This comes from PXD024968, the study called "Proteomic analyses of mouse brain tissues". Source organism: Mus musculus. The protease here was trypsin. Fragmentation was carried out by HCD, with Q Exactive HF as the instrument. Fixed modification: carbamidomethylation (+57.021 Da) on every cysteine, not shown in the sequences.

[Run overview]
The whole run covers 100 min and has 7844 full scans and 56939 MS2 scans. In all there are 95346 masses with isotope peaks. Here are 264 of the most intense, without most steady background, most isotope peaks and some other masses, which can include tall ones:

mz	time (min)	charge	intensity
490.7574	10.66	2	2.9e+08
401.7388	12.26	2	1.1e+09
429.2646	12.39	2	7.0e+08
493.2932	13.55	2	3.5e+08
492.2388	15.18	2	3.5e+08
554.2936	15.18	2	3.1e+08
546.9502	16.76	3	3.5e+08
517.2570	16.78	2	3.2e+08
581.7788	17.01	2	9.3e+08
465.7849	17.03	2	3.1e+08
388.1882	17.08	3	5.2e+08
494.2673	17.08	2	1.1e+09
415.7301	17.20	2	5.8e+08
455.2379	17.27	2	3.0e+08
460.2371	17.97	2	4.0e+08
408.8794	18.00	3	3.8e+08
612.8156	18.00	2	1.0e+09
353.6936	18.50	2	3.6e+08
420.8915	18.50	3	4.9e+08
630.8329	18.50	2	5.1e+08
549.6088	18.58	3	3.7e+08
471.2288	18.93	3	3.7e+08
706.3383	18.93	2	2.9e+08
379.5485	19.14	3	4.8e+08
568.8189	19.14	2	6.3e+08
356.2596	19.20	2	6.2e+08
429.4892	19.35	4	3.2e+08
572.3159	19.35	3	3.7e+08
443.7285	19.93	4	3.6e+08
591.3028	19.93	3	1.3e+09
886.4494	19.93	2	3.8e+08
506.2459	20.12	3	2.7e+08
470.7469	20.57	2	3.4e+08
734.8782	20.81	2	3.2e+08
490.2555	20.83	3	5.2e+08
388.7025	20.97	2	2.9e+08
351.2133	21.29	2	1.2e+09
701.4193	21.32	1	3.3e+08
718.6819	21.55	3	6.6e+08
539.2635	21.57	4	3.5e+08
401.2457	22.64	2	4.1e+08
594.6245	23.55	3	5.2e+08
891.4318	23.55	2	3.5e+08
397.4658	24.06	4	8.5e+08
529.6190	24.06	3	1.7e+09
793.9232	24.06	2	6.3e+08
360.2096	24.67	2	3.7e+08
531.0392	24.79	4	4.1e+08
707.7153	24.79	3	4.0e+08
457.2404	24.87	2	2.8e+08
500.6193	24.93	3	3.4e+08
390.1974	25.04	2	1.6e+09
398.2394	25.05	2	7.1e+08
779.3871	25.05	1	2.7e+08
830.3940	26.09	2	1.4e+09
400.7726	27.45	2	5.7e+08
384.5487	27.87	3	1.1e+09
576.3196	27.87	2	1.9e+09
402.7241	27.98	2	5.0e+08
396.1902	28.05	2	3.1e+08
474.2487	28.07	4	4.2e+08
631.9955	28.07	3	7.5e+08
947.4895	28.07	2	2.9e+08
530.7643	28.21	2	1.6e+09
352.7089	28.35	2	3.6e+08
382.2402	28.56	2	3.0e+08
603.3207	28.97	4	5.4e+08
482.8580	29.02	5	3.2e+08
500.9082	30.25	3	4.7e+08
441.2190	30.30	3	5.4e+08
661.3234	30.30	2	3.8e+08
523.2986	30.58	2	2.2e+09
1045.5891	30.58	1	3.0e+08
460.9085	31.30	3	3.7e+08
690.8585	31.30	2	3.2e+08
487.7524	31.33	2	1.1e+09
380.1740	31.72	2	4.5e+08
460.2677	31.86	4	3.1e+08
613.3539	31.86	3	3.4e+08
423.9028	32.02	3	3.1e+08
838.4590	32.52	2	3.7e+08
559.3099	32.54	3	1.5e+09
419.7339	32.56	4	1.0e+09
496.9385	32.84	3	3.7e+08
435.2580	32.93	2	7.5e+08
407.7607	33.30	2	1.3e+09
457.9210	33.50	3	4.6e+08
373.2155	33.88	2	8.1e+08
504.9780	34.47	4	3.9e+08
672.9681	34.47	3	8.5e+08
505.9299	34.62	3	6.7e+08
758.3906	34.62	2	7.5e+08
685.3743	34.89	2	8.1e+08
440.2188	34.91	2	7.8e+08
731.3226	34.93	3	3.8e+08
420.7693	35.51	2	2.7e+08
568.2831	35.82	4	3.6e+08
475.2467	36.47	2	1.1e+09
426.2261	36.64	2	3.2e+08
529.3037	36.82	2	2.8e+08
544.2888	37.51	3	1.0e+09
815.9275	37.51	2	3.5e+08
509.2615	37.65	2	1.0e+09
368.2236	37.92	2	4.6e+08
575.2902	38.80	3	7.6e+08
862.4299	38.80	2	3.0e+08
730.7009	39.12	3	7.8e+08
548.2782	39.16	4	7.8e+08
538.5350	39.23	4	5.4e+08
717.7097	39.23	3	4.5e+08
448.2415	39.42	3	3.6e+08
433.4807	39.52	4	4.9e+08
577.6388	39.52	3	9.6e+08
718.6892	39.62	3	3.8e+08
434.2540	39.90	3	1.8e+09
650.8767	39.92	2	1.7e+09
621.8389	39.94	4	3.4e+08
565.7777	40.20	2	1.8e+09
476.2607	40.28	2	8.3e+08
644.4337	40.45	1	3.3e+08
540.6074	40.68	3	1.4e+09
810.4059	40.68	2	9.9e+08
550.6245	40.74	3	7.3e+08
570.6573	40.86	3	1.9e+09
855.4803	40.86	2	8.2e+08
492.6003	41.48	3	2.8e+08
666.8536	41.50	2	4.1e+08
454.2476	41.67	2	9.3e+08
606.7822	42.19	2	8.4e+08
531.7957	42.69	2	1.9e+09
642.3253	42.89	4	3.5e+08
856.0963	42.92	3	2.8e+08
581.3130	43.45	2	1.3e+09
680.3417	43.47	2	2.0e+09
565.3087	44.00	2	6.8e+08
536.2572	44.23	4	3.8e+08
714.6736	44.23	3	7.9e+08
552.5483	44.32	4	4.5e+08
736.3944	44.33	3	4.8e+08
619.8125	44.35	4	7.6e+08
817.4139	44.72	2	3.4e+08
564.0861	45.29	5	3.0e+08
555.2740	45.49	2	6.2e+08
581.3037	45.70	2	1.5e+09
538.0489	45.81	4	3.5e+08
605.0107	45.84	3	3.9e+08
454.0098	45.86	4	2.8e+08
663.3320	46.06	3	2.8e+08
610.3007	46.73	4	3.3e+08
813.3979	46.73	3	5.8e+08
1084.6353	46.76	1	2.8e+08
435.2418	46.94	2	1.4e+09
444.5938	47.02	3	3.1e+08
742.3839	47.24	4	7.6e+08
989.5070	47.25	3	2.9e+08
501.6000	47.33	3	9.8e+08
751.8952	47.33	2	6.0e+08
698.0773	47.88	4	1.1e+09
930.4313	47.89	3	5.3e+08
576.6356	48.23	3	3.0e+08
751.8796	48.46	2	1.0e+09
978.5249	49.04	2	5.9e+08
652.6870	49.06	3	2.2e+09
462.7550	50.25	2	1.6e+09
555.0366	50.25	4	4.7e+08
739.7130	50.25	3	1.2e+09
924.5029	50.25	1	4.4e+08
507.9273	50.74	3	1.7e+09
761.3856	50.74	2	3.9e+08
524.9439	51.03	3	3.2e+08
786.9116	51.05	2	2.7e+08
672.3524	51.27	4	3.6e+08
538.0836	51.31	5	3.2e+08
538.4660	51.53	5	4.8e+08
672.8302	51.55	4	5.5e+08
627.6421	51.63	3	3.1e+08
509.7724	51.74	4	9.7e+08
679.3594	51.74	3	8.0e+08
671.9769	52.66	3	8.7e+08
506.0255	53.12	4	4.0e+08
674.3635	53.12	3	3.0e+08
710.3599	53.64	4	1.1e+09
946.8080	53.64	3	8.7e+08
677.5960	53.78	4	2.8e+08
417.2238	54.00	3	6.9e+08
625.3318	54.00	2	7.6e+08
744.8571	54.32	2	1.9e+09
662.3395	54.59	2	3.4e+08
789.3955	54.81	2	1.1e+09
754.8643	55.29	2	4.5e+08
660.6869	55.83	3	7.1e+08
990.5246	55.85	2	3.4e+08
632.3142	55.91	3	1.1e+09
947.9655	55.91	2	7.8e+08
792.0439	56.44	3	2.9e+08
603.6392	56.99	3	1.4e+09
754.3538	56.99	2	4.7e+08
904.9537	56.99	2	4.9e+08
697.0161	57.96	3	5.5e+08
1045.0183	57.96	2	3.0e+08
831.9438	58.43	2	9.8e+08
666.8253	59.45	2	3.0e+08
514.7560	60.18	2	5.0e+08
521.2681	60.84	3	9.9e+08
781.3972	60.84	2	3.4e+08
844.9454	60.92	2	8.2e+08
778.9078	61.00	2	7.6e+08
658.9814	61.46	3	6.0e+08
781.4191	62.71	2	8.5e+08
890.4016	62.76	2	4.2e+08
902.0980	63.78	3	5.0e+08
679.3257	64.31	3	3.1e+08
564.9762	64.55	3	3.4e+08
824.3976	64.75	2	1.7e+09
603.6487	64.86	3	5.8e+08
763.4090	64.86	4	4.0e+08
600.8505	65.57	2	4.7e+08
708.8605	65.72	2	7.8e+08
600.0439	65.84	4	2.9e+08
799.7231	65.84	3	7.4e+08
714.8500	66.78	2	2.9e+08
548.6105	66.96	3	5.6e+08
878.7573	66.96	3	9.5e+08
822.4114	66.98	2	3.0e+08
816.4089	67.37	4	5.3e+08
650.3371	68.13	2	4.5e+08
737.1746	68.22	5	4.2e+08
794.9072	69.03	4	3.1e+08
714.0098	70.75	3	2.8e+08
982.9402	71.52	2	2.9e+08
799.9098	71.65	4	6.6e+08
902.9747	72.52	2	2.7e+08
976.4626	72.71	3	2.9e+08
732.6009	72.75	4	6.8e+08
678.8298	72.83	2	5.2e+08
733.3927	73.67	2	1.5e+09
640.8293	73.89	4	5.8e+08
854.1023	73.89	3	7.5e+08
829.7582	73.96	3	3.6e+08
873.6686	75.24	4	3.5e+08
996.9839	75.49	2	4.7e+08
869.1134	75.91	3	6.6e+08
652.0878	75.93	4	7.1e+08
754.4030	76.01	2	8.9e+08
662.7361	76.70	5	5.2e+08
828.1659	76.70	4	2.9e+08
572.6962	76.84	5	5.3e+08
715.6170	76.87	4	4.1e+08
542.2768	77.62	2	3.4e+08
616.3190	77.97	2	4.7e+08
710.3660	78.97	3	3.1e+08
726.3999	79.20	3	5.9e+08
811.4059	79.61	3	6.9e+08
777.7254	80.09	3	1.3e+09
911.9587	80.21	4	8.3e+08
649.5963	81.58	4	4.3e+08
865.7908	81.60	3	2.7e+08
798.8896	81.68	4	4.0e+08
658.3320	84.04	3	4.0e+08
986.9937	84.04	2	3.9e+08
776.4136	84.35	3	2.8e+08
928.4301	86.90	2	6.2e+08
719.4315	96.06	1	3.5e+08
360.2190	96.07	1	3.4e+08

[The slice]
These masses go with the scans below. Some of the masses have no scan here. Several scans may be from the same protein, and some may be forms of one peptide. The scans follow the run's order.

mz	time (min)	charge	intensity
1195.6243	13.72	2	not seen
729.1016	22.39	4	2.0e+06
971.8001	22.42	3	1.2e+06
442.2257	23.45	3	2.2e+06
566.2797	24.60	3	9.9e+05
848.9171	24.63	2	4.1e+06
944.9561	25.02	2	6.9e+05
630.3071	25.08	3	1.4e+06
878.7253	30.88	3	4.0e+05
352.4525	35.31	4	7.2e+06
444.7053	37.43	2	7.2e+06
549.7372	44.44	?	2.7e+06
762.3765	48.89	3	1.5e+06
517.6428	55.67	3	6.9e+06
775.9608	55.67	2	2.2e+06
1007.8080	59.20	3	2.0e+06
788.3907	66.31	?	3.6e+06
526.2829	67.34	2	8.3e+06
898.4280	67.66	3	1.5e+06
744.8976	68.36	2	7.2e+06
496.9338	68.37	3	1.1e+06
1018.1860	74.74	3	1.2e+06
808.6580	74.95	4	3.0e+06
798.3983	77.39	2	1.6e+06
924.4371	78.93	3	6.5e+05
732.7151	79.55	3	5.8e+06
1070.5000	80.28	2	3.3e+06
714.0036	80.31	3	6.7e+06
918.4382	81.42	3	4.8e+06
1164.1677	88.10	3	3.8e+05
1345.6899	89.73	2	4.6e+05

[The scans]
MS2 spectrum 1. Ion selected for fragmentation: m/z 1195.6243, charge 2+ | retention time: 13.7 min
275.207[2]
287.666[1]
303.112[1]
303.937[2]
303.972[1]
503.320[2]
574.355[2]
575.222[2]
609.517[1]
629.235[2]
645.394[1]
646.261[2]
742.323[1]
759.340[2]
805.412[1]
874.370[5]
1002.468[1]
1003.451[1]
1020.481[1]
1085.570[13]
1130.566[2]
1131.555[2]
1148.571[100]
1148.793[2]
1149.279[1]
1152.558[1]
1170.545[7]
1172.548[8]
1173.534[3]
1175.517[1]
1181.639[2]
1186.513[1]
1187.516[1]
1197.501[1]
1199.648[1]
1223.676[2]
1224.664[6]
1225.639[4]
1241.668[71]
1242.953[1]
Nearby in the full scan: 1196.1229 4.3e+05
Assignments: -
Proposed peptide: unassigned

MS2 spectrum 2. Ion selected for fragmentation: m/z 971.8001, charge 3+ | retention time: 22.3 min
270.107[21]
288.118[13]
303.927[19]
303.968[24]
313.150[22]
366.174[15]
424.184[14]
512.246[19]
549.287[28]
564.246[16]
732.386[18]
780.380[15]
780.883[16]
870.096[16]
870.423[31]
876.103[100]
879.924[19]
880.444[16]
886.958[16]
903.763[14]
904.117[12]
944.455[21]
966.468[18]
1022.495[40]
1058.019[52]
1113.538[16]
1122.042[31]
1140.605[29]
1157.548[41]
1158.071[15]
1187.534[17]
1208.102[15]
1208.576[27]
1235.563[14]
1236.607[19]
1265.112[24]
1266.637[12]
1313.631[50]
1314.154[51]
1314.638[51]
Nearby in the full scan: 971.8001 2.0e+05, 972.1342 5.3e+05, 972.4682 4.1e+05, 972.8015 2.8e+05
Assignments: 270.107 -> b3-H2O; 288.118 -> b3; 313.150 -> internal GTPG; 424.184 -> b5-H2O; 512.246 -> internal PGGTAQ; 549.287 -> y5; 780.380 -> y14++; 780.883 -> y14++ isotope; 879.924 -> y16++; 944.455 -> y17++; 1022.495 -> y19++; 1058.019 -> y20++; 1113.538 -> y21-NH3++; 1122.042 -> y21++; 1157.548 -> y22++; 1208.102 -> y23++; 1208.576 -> b14-H2O; 1235.563 -> y11; 1236.607 -> y24++; 1265.112 -> y25++; 1313.631 -> y26++
Proposed peptide: EGTPGGTAQAGVEAQPARAENEKDATTEK [90%]
Protein: Ryanodine receptor 1 (Ryr1, E9PZQ0)

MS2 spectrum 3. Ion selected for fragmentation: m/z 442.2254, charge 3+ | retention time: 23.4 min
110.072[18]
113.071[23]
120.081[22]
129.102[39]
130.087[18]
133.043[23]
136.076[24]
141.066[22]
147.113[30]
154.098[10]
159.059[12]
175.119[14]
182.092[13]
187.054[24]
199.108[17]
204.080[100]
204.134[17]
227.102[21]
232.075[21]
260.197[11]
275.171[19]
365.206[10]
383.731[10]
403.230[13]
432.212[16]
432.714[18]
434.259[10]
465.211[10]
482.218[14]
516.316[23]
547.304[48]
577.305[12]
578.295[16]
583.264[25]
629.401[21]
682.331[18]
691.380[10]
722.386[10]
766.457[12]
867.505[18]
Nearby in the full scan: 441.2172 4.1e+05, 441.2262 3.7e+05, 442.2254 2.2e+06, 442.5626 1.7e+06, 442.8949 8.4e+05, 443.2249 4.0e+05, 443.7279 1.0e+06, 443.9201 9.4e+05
Assignments: 110.072 -> imm(H); 129.102 -> y1-H2O; 130.087 -> y1-NH3; 133.043 -> a1; 147.113 -> y1; 199.108 -> internal PE-CO; 204.080 -> a2; 204.134 -> y2; 227.102 -> internal PE; 232.075 -> b2; 275.171 -> y3; 365.206 -> y10+++; 383.731 -> y7++; 403.230 -> y4; 434.259 -> y8++; 465.211 -> internal PETH; 516.316 -> y5; 547.304 -> y10++; 578.295 -> internal PETHL; 629.401 -> y6; 691.380 -> internal PETHLI; 766.457 -> y7; 867.505 -> y8
Proposed peptide: CAPETHLIQAGK [99%]
Protein: Ryanodine receptor 1 (Ryr1, E9PZQ0)

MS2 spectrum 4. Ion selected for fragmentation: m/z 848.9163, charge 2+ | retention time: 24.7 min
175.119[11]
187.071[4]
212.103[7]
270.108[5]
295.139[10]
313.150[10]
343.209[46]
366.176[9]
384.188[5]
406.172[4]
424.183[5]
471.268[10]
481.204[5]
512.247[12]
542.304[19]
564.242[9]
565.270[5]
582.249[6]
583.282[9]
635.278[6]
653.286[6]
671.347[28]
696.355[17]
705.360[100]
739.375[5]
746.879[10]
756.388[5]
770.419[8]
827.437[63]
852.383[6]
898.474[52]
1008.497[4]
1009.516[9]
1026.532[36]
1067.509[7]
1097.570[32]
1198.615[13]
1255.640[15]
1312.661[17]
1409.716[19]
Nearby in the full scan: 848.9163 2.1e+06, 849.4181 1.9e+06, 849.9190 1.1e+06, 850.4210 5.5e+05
Assignments: 175.119 -> y1; 187.071 -> b2; 212.103 -> internal PGG; 270.108 -> b3-H2O; 313.150 -> internal GTPG; 343.209 -> y3; 384.188 -> internal PGGTA; 424.183 -> b5-H2O; 471.268 -> y4; 481.204 -> b6-H2O; 512.247 -> internal PGGTAQ; 542.304 -> y5; 582.249 -> b7-H2O; 653.286 -> b8-H2O; 671.347 -> y6; 696.355 -> y15-H2O++; 705.360 -> y15++; 746.879 -> y16-H2O++; 770.419 -> y7; 827.437 -> y8; 852.383 -> b10-H2O; 898.474 -> y9; 1026.532 -> y10; 1097.570 -> y11; 1198.615 -> y12; 1255.640 -> y13; 1312.661 -> y14; 1409.716 -> y15
Proposed peptide: EGTPGGTAQAGVEAQPAR [99%]
Protein: Ryanodine receptor 1 (Ryr1, E9PZQ0)

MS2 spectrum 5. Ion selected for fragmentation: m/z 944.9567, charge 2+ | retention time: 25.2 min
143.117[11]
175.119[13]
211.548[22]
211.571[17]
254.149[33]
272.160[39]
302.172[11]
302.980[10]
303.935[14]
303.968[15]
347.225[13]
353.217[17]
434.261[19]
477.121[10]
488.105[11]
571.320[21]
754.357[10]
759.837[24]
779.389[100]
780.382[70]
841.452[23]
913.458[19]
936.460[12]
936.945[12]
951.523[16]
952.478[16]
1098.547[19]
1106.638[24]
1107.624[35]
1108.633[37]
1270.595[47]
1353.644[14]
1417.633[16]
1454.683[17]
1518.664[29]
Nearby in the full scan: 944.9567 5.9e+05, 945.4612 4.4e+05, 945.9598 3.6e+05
Assignments: 143.117 -> a2; 254.149 -> b3-H2O; 272.160 -> b3; 302.172 -> internal TVT; 347.225 -> y3; 353.217 -> b4-H2O; 434.261 -> y4; 571.320 -> y5; 759.837 -> y14++; 841.452 -> y8; 936.460 -> precursor-NH3++; 952.478 -> y9-NH3; 1098.547 -> y10; 1270.595 -> y12; 1417.633 -> y13; 1454.683 -> y14-CH4SO; 1518.664 -> y14
Proposed peptide: AVTVTM(+15.99)GDEQGNVHSSLK [99%]
Protein: Ryanodine receptor 1 (Ryr1, E9PZQ0)

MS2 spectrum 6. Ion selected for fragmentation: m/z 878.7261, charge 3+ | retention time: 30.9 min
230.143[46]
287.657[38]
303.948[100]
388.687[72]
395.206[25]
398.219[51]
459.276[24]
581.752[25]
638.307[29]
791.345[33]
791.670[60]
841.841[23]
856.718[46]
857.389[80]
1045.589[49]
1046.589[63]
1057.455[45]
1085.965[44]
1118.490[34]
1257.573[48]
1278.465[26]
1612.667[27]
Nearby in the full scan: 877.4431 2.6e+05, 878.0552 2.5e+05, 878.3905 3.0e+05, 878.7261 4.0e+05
Assignments: 230.143 -> y3++; 287.657 -> y4++; 388.687 -> y6++; 398.219 -> b3; 459.276 -> y3; 638.307 -> y11++; 856.718 -> precursor-CH4SO+++; 1257.573 -> y11-H2O
Proposed peptide: LFHGHM(+15.99)DECLTISPSDSDDQRR at M+2 [85%]
Protein: Ryanodine receptor 1 (Ryr1, E9PZQ0)

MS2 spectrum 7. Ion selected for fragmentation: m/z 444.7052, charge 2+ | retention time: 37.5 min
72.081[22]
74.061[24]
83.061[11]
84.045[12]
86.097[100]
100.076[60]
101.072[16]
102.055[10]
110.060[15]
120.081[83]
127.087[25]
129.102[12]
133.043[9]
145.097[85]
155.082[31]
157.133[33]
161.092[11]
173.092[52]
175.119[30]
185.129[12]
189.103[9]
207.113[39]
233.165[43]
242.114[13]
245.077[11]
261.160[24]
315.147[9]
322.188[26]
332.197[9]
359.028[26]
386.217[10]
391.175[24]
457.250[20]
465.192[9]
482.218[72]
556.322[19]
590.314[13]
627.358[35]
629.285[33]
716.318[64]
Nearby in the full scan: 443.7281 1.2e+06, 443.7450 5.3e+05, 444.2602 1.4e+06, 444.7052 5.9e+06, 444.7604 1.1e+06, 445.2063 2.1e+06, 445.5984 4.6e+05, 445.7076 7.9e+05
Assignments: 74.061 -> imm(T); 120.081 -> imm(F); 133.043 -> imm(C(cam)); 145.097 -> a2; 155.082 -> b2-H2O; 173.092 -> b2; 175.119 -> y1; 242.114 -> b3-H2O; 315.147 -> y4++; 322.188 -> y2; 465.192 -> y3-NH3; 482.218 -> y3; 629.285 -> y4; 716.318 -> y5
Proposed peptide: ATSFCFR [99%]
Protein: Ryanodine receptor 1 (Ryr1, E9PZQ0)

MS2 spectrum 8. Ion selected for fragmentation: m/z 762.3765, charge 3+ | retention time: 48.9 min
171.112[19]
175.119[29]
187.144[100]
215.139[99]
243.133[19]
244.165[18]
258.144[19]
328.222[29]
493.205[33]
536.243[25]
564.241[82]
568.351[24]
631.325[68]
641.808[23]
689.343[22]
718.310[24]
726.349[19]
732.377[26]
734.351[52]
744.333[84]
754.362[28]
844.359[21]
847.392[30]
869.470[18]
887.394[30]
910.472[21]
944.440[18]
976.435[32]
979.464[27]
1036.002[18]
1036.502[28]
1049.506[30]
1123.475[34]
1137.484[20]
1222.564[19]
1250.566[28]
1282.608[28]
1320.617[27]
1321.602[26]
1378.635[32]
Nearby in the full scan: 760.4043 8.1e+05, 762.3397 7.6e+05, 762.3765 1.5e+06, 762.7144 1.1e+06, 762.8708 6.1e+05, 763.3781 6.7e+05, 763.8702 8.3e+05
Assignments: 187.144 -> a2; 215.139 -> b2; 328.222 -> b3; 689.343 -> y6; 887.394 -> y16++; 979.464 -> y18++; 1036.002 -> y19++; 1036.502 -> y19++ isotope; 1320.617 -> y12
Proposed peptide: TLLALGCHVGMADEKAEDNLK [90%]
Protein: Ryanodine receptor 1 (Ryr1, E9PZQ0)

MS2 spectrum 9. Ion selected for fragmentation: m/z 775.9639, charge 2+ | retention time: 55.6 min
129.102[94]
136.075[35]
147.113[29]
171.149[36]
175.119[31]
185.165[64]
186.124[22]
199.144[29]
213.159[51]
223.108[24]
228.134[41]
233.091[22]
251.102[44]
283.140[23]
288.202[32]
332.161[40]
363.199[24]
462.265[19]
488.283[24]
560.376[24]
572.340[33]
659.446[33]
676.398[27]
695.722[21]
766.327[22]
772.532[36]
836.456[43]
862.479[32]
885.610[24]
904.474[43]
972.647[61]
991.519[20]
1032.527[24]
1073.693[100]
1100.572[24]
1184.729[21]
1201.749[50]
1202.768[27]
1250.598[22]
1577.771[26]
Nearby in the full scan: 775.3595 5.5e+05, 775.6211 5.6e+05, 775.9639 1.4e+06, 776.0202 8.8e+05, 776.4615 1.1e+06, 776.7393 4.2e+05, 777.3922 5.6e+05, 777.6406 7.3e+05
Assignments: 129.102 -> y1-H2O; 136.075 -> imm(Y); 147.113 -> y1; 223.108 -> a2; 233.091 -> b2-H2O; 251.102 -> b2; 332.161 -> b3-H2O; 560.376 -> y5; 659.446 -> y6; 772.532 -> y7; 885.610 -> y8; 972.647 -> y9; 1073.693 -> y10; 1184.729 -> y11-NH3; 1201.749 -> y11
Proposed peptide: YSVQTSLIVATLKK [99%]
Protein: Ryanodine receptor 1 (Ryr1, E9PZQ0)
Probable co-eluting peptide: QGDEEEWTIVSTR/2 at m/z 775.36, with 175.119 -> y1; 363.199 -> y3; 462.265 -> y4; 676.398 -> y6; 862.479 -> y7; 991.519 -> y8

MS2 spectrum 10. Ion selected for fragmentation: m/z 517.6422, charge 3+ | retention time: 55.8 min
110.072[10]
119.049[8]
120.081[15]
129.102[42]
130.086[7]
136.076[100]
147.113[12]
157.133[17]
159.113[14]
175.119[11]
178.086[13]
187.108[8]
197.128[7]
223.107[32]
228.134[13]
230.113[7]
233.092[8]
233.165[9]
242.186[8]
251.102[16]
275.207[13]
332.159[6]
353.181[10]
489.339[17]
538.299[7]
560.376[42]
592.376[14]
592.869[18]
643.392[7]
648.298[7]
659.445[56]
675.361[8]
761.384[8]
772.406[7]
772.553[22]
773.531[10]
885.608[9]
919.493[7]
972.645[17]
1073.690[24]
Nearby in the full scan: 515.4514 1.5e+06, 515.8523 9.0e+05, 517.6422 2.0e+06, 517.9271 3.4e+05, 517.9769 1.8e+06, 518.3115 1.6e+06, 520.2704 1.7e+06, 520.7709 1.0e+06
Same neutral mass as scan 9, in a different charge state and at about the same time. Recurring here: scan 9's b2, y1, y5, y6, y8, y9 and y10.
Assignments: 129.102 -> y1-H2O; 130.086 -> y1-NH3; 136.076 -> imm(Y); 147.113 -> y1; 159.113 -> internal SV-CO; 187.108 -> internal SV; 223.107 -> a2; 228.134 -> internal VQ; 230.113 -> internal QT; 233.092 -> b2-H2O; 242.186 -> internal LK; 251.102 -> b2; 275.207 -> y2; 332.159 -> b3-H2O; 489.339 -> y4; 560.376 -> y5; 592.376 -> y11-H2O++; 592.869 -> y11-NH3++; 648.298 -> b6-H2O; 659.445 -> y6; 761.384 -> b7-H2O; 885.608 -> y8; 972.645 -> y9; 1073.690 -> y10
Proposed peptide: YSVQTSLIVATLKK [99%]
Protein: Ryanodine receptor 1 (Ryr1, E9PZQ0)

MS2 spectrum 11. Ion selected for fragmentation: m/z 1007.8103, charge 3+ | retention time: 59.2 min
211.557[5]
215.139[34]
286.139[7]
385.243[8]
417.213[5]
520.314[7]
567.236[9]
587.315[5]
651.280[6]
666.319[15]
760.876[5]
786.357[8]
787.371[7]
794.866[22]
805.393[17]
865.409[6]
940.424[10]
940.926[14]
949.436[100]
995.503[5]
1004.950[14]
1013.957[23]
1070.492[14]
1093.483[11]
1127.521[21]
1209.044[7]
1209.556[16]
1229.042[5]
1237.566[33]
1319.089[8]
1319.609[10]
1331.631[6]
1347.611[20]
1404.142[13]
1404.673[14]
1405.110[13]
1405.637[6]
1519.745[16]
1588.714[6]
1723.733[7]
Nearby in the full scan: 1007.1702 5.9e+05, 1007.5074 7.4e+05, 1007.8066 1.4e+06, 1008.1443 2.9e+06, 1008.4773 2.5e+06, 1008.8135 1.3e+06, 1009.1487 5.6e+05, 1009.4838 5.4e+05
Assignments: 215.139 -> b2; 385.243 -> b4; 567.236 -> internal PPDQE; 587.315 -> b6-H2O; 666.319 -> y12++; 786.357 -> y14-NH3++; 787.371 -> y7-H2O; 794.866 -> y14++; 805.393 -> y7; 865.409 -> b8-NH3; 940.424 -> y17-H2O++; 940.926 -> y17-NH3++; 949.436 -> y17++; 995.503 -> b9; 1004.950 -> y18-H2O++; 1013.957 -> y18++; 1070.492 -> y19++; 1127.521 -> y20++; 1209.044 -> y21++; 1209.556 -> y21++ isotope; 1229.042 -> y22-NH3++; 1237.566 -> y22++; 1319.089 -> y23++; 1331.631 -> y12; 1347.611 -> y24++; 1404.142 -> y25++; 1588.714 -> y14
Proposed peptide: TLLGYGYNIEPPDQEPSQVDSQSRGDR [90%]
Protein: Ryanodine receptor 1 (Ryr1, E9PZQ0)

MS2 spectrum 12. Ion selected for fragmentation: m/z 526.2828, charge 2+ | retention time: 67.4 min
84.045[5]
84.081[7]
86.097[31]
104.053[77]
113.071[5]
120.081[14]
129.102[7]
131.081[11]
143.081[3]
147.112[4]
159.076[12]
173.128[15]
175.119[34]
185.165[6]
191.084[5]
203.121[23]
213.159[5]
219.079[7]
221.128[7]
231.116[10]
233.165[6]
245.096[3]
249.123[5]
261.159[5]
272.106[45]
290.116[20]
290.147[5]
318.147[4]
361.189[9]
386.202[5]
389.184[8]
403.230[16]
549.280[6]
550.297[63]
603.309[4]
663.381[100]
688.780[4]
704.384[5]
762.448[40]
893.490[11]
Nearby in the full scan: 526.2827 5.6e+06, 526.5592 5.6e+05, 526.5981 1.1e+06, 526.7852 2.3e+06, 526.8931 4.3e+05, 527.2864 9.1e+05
Assignments: 86.097 -> imm(L/I); 104.053 -> imm(M); 120.081 -> imm(F); 131.081 -> a2; 159.076 -> b2; 175.119 -> y1; 185.165 -> internal VL-CO; 191.084 -> internal SM-CO; 203.121 -> internal MV-CO; 213.159 -> internal VL; 219.079 -> internal SM; 231.116 -> internal MV; 233.165 -> internal LF-CO; 261.159 -> internal LF; 272.106 -> b3-H2O; 290.116 -> b3; 290.147 -> y2; 318.147 -> internal SMV; 361.189 -> a4; 386.202 -> y3-NH3; 389.184 -> b4; 403.230 -> y3; 550.297 -> y4; 663.381 -> y5; 762.448 -> y6; 893.490 -> y7
Proposed peptide: ASMVLFLDR [99%]
Protein: Ryanodine receptor 1 (Ryr1, E9PZQ0)

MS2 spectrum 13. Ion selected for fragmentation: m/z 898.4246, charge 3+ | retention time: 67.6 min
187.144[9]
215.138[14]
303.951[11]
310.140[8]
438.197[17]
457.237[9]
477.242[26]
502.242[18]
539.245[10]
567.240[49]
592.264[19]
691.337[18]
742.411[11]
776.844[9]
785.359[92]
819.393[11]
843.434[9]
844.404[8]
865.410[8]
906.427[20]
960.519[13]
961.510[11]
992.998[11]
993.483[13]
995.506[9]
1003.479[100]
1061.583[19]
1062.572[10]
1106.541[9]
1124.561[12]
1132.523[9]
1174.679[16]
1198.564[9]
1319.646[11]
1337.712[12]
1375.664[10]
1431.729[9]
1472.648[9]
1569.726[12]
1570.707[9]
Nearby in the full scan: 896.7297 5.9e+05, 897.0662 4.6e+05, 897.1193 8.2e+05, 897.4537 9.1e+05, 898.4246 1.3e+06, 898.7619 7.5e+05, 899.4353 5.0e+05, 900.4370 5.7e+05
Compared with scan 11, the neutral mass is about 328.16 Da lighter. The peaks in common include that scan's b2 and b9. Moved by the same mass, divided by the ion's charge: scan 11's y7 to 477.242 (y4 here), y12 to 1003.479 (y9 here), y12++ to 502.242 (y9++ here), y17++ to 785.359 (y14++ here).
Assignments: 187.144 -> a2; 215.138 -> b2; 310.140 -> internal PPD; 438.197 -> internal PPDQ; 477.242 -> y4; 502.242 -> y9++; 567.240 -> internal PPDQE; 592.264 -> y5; 691.337 -> y6; 776.844 -> y14-NH3++; 785.359 -> y14++; 819.393 -> y7; 865.410 -> b8-NH3; 906.427 -> y8; 995.506 -> b9; 1003.479 -> y9; 1106.541 -> b10-H2O; 1124.561 -> b10; 1132.523 -> y10; 1472.648 -> y13; 1569.726 -> y14
Proposed peptide: TLLGYGYNIEPPDQEPSQVDSQSR [90%]
Protein: Ryanodine receptor 1 (Ryr1, E9PZQ0)

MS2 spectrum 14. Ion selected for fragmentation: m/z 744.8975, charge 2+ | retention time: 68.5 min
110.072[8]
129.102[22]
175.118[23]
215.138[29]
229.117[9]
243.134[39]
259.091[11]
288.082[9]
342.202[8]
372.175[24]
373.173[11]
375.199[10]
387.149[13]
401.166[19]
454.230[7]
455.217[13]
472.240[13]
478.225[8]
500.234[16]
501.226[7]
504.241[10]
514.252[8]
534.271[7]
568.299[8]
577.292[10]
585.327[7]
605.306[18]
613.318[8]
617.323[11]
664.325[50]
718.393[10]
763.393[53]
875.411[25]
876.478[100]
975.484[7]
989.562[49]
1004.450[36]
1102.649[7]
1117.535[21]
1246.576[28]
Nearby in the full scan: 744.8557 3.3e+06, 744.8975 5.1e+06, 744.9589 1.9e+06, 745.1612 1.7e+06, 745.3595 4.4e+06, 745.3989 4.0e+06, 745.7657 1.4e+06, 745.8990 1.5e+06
Assignments: 129.102 -> a2; 175.118 -> y1; 229.117 -> internal DL; 288.082 -> internal GDD; 342.202 -> internal DLI; 387.149 -> b4; 401.166 -> internal GDDL; 472.240 -> a5; 478.225 -> y4; 500.234 -> b5; 577.292 -> y5; 585.327 -> a6; 613.318 -> b6; 664.325 -> y6; 763.393 -> y7; 876.478 -> y8; 989.562 -> y9; 1102.649 -> y10
Proposed peptide: VGDDLILVSVSSER [99%]
Protein: Ryanodine receptor 1 (Ryr1, E9PZQ0) (or a close relative)
Probable co-eluting peptide: IEELEEEIEAER/2 at m/z 744.86, with 243.134 -> b2; 372.175 -> b3; 375.199 -> y3; 504.241 -> y4; 617.323 -> y5; 875.411 -> y7; 1004.450 -> y8; 1117.535 -> y9; 1246.576 -> y10

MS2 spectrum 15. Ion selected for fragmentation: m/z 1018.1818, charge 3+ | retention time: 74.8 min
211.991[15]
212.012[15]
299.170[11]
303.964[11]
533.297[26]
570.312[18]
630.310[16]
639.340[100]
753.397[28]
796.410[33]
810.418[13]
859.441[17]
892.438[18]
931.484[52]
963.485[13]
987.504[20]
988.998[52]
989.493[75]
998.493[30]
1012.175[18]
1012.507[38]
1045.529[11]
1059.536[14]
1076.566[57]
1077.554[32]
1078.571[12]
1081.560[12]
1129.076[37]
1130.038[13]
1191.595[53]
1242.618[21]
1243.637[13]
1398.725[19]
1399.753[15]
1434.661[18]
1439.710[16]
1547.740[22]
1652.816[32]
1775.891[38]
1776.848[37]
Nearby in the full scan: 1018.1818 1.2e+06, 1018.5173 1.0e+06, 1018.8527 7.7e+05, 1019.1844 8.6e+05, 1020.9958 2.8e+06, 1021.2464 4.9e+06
Assignments: 533.297 -> b9++; 570.312 -> b5; 630.310 -> y5; 639.340 -> b11++; 753.397 -> b13++; 796.410 -> b7; 892.438 -> y7; 931.484 -> b17++; 963.485 -> y8; 988.998 -> b18++; 989.493 -> b18++ isotope; 1012.175 -> precursor-H2O+++; 1012.507 -> precursor-NH3+++; 1045.529 -> b19++; 1059.536 -> y9-NH3; 1076.566 -> y9; 1129.076 -> y20++; 1191.595 -> y10; 1434.661 -> y13; 1439.710 -> b26++; 1547.740 -> y14; 1775.891 -> y16
Proposed peptide: VGWARPELRPDVELGADDLAYVFNGHR [90%]
Protein: Ryanodine receptor 1 (Ryr1, E9PZQ0)

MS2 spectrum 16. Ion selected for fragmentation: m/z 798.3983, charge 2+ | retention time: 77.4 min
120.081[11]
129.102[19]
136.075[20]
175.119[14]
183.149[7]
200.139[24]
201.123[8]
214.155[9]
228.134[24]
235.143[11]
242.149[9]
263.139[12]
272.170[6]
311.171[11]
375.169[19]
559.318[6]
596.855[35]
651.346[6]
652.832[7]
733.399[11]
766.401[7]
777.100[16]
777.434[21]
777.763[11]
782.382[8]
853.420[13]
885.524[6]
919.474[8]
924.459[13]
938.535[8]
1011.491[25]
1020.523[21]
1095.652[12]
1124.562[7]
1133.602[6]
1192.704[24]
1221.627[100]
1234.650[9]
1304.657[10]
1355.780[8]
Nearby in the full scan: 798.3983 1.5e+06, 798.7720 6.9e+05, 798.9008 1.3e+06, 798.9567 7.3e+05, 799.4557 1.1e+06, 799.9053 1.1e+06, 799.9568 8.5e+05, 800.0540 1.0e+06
Assignments: 120.081 -> imm(F); 175.119 -> y1; 200.139 -> a2; 201.123 -> internal LS; 228.134 -> b2; 311.171 -> b3-CH4SO; 375.169 -> b3; 651.346 -> y5; 766.401 -> precursor-CH4SO++; 782.382 -> y6; 853.420 -> y7; 924.459 -> y8; 1011.491 -> y9; 1221.627 -> y11; 1304.657 -> y12-CH4SO
Proposed peptide: NIM(+15.99)PLSAAMFLSER [99%]
Protein: Ryanodine receptor 1 (Ryr1, E9PZQ0)

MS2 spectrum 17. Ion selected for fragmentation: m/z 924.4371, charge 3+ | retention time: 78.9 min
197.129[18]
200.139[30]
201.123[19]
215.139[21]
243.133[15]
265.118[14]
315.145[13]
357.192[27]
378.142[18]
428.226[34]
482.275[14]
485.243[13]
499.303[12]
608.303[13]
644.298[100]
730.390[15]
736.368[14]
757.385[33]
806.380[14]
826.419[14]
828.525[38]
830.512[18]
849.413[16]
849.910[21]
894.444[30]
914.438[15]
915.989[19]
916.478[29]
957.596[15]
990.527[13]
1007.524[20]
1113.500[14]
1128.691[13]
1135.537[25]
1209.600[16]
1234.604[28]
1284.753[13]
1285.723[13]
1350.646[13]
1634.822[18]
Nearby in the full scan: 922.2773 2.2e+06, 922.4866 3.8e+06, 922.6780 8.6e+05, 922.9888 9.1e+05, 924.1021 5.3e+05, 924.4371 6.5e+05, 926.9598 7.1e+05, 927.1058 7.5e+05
Assignments: 265.118 -> y4-H2O++; 315.145 -> internal GWA; 357.192 -> b3; 428.226 -> b4; 644.298 -> y5; 757.385 -> y6; 849.413 -> y14++; 849.910 -> y14++ isotope; 894.444 -> y7; 1007.524 -> y8; 1113.500 -> y18-NH3++; 1209.600 -> y10
Proposed peptide: LGWAVQCQEPLMM(+15.99)MALHIPEENR at M+2 [50%]; or LGWAVQCQEPLM(+15.99)MMALHIPEENR at M+2 [30%]
Protein: Ryanodine receptor 1 (Ryr1, E9PZQ0)

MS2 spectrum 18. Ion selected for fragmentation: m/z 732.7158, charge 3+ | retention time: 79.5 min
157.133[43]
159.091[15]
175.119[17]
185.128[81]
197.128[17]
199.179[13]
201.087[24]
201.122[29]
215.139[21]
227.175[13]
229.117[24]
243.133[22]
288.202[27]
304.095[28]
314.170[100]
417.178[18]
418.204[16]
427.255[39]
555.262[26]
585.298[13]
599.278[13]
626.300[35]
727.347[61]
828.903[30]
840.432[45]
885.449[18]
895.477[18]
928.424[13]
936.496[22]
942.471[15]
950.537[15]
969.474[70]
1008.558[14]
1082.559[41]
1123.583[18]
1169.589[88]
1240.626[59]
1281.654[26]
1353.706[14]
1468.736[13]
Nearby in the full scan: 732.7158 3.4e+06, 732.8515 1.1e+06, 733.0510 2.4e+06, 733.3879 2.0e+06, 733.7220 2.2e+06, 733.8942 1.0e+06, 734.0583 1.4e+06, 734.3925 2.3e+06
Assignments: 157.133 -> a2; 175.119 -> y1; 185.128 -> b2; 197.128 -> internal IT-H2O; 199.179 -> internal LL-CO; 201.087 -> internal AE; 201.122 -> internal SL; 215.139 -> internal IT; 227.175 -> internal LL; 229.117 -> internal DL; 243.133 -> internal EL; 304.095 -> internal GMD; 314.170 -> b3; 417.178 -> internal LGMD; 418.204 -> y3; 427.255 -> b4; 555.262 -> y4; 585.298 -> y10++; 626.300 -> y5; 727.347 -> y6; 828.903 -> y15++; 840.432 -> y7; 885.449 -> y16++; 969.474 -> y8; 1082.559 -> y9; 1169.589 -> y10; 1240.626 -> y11; 1353.706 -> y12; 1468.736 -> y13
Proposed peptide: IAELLGMDLASLEITAHNER [99%]
Protein: Ryanodine receptor 1 (Ryr1, E9PZQ0)

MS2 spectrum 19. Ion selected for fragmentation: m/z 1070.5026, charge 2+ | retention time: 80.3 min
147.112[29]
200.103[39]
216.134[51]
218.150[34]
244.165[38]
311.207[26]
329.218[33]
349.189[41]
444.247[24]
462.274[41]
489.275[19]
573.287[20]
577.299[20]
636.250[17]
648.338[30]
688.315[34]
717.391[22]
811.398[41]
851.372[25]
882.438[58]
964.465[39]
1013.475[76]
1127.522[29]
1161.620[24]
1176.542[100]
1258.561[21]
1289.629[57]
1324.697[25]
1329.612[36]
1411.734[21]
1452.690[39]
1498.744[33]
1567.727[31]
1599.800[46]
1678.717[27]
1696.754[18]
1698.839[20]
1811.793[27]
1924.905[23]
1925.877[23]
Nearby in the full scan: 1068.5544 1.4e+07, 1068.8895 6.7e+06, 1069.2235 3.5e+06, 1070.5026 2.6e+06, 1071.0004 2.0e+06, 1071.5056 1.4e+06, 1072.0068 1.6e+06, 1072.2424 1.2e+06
Assignments: 147.112 -> y1; 216.134 -> b2; 218.150 -> y2; 311.207 -> b3-H2O; 329.218 -> b3; 349.189 -> y3; 444.247 -> b4; 462.274 -> y4; 573.287 -> b5; 577.299 -> y5; 648.338 -> y6; 688.315 -> b6; 811.398 -> y7; 851.372 -> b7; 882.438 -> y8; 964.465 -> b8; 1013.475 -> y9; 1127.522 -> b9; 1176.542 -> y10; 1258.561 -> b10; 1289.629 -> y11; 1329.612 -> b11; 1452.690 -> y12; 1567.727 -> y13; 1678.717 -> b14; 1696.754 -> y14; 1811.793 -> y15
Proposed peptide: SKLDEDYLYMAYADIMAK [99%]
Protein: Ryanodine receptor 1 (Ryr1, E9PZQ0)

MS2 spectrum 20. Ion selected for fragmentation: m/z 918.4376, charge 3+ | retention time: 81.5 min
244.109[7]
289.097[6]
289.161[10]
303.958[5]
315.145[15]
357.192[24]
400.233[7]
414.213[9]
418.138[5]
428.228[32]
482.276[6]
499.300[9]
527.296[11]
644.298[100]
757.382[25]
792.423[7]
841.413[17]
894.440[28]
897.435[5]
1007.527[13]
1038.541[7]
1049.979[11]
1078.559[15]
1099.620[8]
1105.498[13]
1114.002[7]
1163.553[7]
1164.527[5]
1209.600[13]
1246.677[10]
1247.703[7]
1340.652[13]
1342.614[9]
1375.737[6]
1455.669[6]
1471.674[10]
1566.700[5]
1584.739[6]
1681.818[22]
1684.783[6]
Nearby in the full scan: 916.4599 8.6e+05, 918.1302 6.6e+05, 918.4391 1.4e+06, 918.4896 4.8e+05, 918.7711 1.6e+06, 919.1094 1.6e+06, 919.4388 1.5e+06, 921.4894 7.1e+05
Assignments: 244.109 -> internal GW; 289.097 -> internal QC; 289.161 -> y2; 315.145 -> internal GWA; 357.192 -> b3; 400.233 -> a4; 414.213 -> internal GWAV; 418.138 -> internal CQE; 428.228 -> b4; 499.300 -> a5; 527.296 -> b5; 644.298 -> y5; 757.382 -> y6; 841.413 -> y14++; 894.440 -> y7; 1007.527 -> y8; 1049.979 -> y17++; 1078.559 -> y9; 1105.498 -> y18-NH3++; 1114.002 -> y18++; 1209.600 -> y10; 1340.652 -> y11; 1471.674 -> y12; 1681.818 -> y14
Proposed peptide: LGWAVQCQEPLMMMALHIPEENR [99%]
Protein: Ryanodine receptor 1 (Ryr1, E9PZQ0)

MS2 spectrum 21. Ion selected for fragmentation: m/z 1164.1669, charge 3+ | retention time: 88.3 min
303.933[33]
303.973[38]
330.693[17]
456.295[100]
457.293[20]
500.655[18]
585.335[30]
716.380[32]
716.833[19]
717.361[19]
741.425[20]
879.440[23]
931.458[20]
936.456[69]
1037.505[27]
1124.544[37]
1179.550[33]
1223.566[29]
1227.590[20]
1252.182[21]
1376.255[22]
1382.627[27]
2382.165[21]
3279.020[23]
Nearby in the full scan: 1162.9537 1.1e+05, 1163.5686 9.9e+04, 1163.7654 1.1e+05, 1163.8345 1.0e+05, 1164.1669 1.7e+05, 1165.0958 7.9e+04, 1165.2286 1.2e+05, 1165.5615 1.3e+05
Assignments: 456.295 -> y4; 585.335 -> y5; 716.380 -> y6; 879.440 -> y7; 936.456 -> y8; 1037.505 -> y9; 1124.544 -> y10; 1382.627 -> y12
Proposed peptide: AGEEVEGDEDENM(+15.99)VYYFLEESTGYMEPALR at M+2 [85%]
Protein: Ryanodine receptor 1 (Ryr1, E9PZQ0)

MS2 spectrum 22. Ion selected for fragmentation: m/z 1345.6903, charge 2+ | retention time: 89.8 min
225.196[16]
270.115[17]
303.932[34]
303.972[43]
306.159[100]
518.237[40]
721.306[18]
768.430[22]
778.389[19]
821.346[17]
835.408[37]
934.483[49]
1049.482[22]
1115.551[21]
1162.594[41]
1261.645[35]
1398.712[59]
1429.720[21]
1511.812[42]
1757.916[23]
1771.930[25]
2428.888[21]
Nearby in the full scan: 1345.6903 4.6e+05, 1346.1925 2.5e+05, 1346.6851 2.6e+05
Assignments: 306.159 -> y2; 518.237 -> y4; 778.389 -> y6; 835.408 -> y7; 934.483 -> y8; 1162.594 -> y10; 1261.645 -> y11; 1398.712 -> y12; 1429.720 -> b12; 1511.812 -> y13; 1771.930 -> y15
Proposed peptide: VYGIENQDFLLHVLDVGFLPDMR [90%]
Protein: Ryanodine receptor 1 (Ryr1, E9PZQ0)

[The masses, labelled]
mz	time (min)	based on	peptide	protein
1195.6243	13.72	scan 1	not assigned	-
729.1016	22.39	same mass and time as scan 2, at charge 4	EGTPGGTAQAGVEAQPARAENEKDATTEK	Ryr1
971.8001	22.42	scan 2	EGTPGGTAQAGVEAQPARAENEKDATTEK	Ryr1
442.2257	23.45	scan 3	CAPETHLIQAGK	Ryr1
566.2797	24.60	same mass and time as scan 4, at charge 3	EGTPGGTAQAGVEAQPAR	Ryr1
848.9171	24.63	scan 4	EGTPGGTAQAGVEAQPAR	Ryr1
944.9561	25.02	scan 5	AVTVTM(+15.99)GDEQGNVHSSLK	Ryr1
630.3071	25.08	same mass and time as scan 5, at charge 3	AVTVTM(+15.99)GDEQGNVHSSLK	Ryr1
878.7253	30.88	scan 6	LFHGHM(+15.99)DECLTISPSDSDDQRR at M+2	Ryr1
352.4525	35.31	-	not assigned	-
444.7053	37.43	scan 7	ATSFCFR	Ryr1
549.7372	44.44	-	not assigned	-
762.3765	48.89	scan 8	TLLALGCHVGMADEKAEDNLK	Ryr1
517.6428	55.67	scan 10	YSVQTSLIVATLKK	Ryr1
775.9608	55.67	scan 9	YSVQTSLIVATLKK	Ryr1
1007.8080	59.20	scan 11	TLLGYGYNIEPPDQEPSQVDSQSRGDR	Ryr1
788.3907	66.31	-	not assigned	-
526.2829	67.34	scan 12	ASMVLFLDR	Ryr1
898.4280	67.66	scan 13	TLLGYGYNIEPPDQEPSQVDSQSR	Ryr1
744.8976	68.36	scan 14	VGDDLILVSVSSER	Ryr1 (or a close relative)
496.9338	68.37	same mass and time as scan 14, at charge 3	VGDDLILVSVSSER	Ryr1 (or a close relative)
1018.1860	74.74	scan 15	VGWARPELRPDVELGADDLAYVFNGHR	Ryr1
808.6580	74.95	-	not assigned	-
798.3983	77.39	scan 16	NIM(+15.99)PLSAAMFLSER	Ryr1
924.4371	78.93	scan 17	LGWAVQCQEPLMM(+15.99)MALHIPEENR at M+2 (site uncertain)	Ryr1
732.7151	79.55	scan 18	IAELLGMDLASLEITAHNER	Ryr1
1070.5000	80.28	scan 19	SKLDEDYLYMAYADIMAK	Ryr1
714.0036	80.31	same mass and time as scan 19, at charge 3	SKLDEDYLYMAYADIMAK	Ryr1
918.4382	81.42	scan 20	LGWAVQCQEPLMMMALHIPEENR	Ryr1
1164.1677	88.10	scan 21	AGEEVEGDEDENM(+15.99)VYYFLEESTGYMEPALR at M+2	Ryr1
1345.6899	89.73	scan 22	VYGIENQDFLLHVLDVGFLPDMR	Ryr1

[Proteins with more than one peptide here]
- Scans 2, 3, 4, 5, 6, 7, 8, 9, 10, 11, 12, 13, 14, 15, 16, 17, 18, 19, 20, 21 and 22: 19 peptides of Ryanodine receptor 1 (Ryr1, E9PZQ0). These scans cover residues 166-179, 223-244, 312-318, 932-952, 1046-1072, 1103-1129, 1356-1384, 1472-1489, 1572-1585, 1625-1647, 2437-2448, 2501-2532, 3504-3517, 3715-3732, 4613-4642 and 4735-4754 of its 5035 residues. 1 of the peptides could also come from a close relative.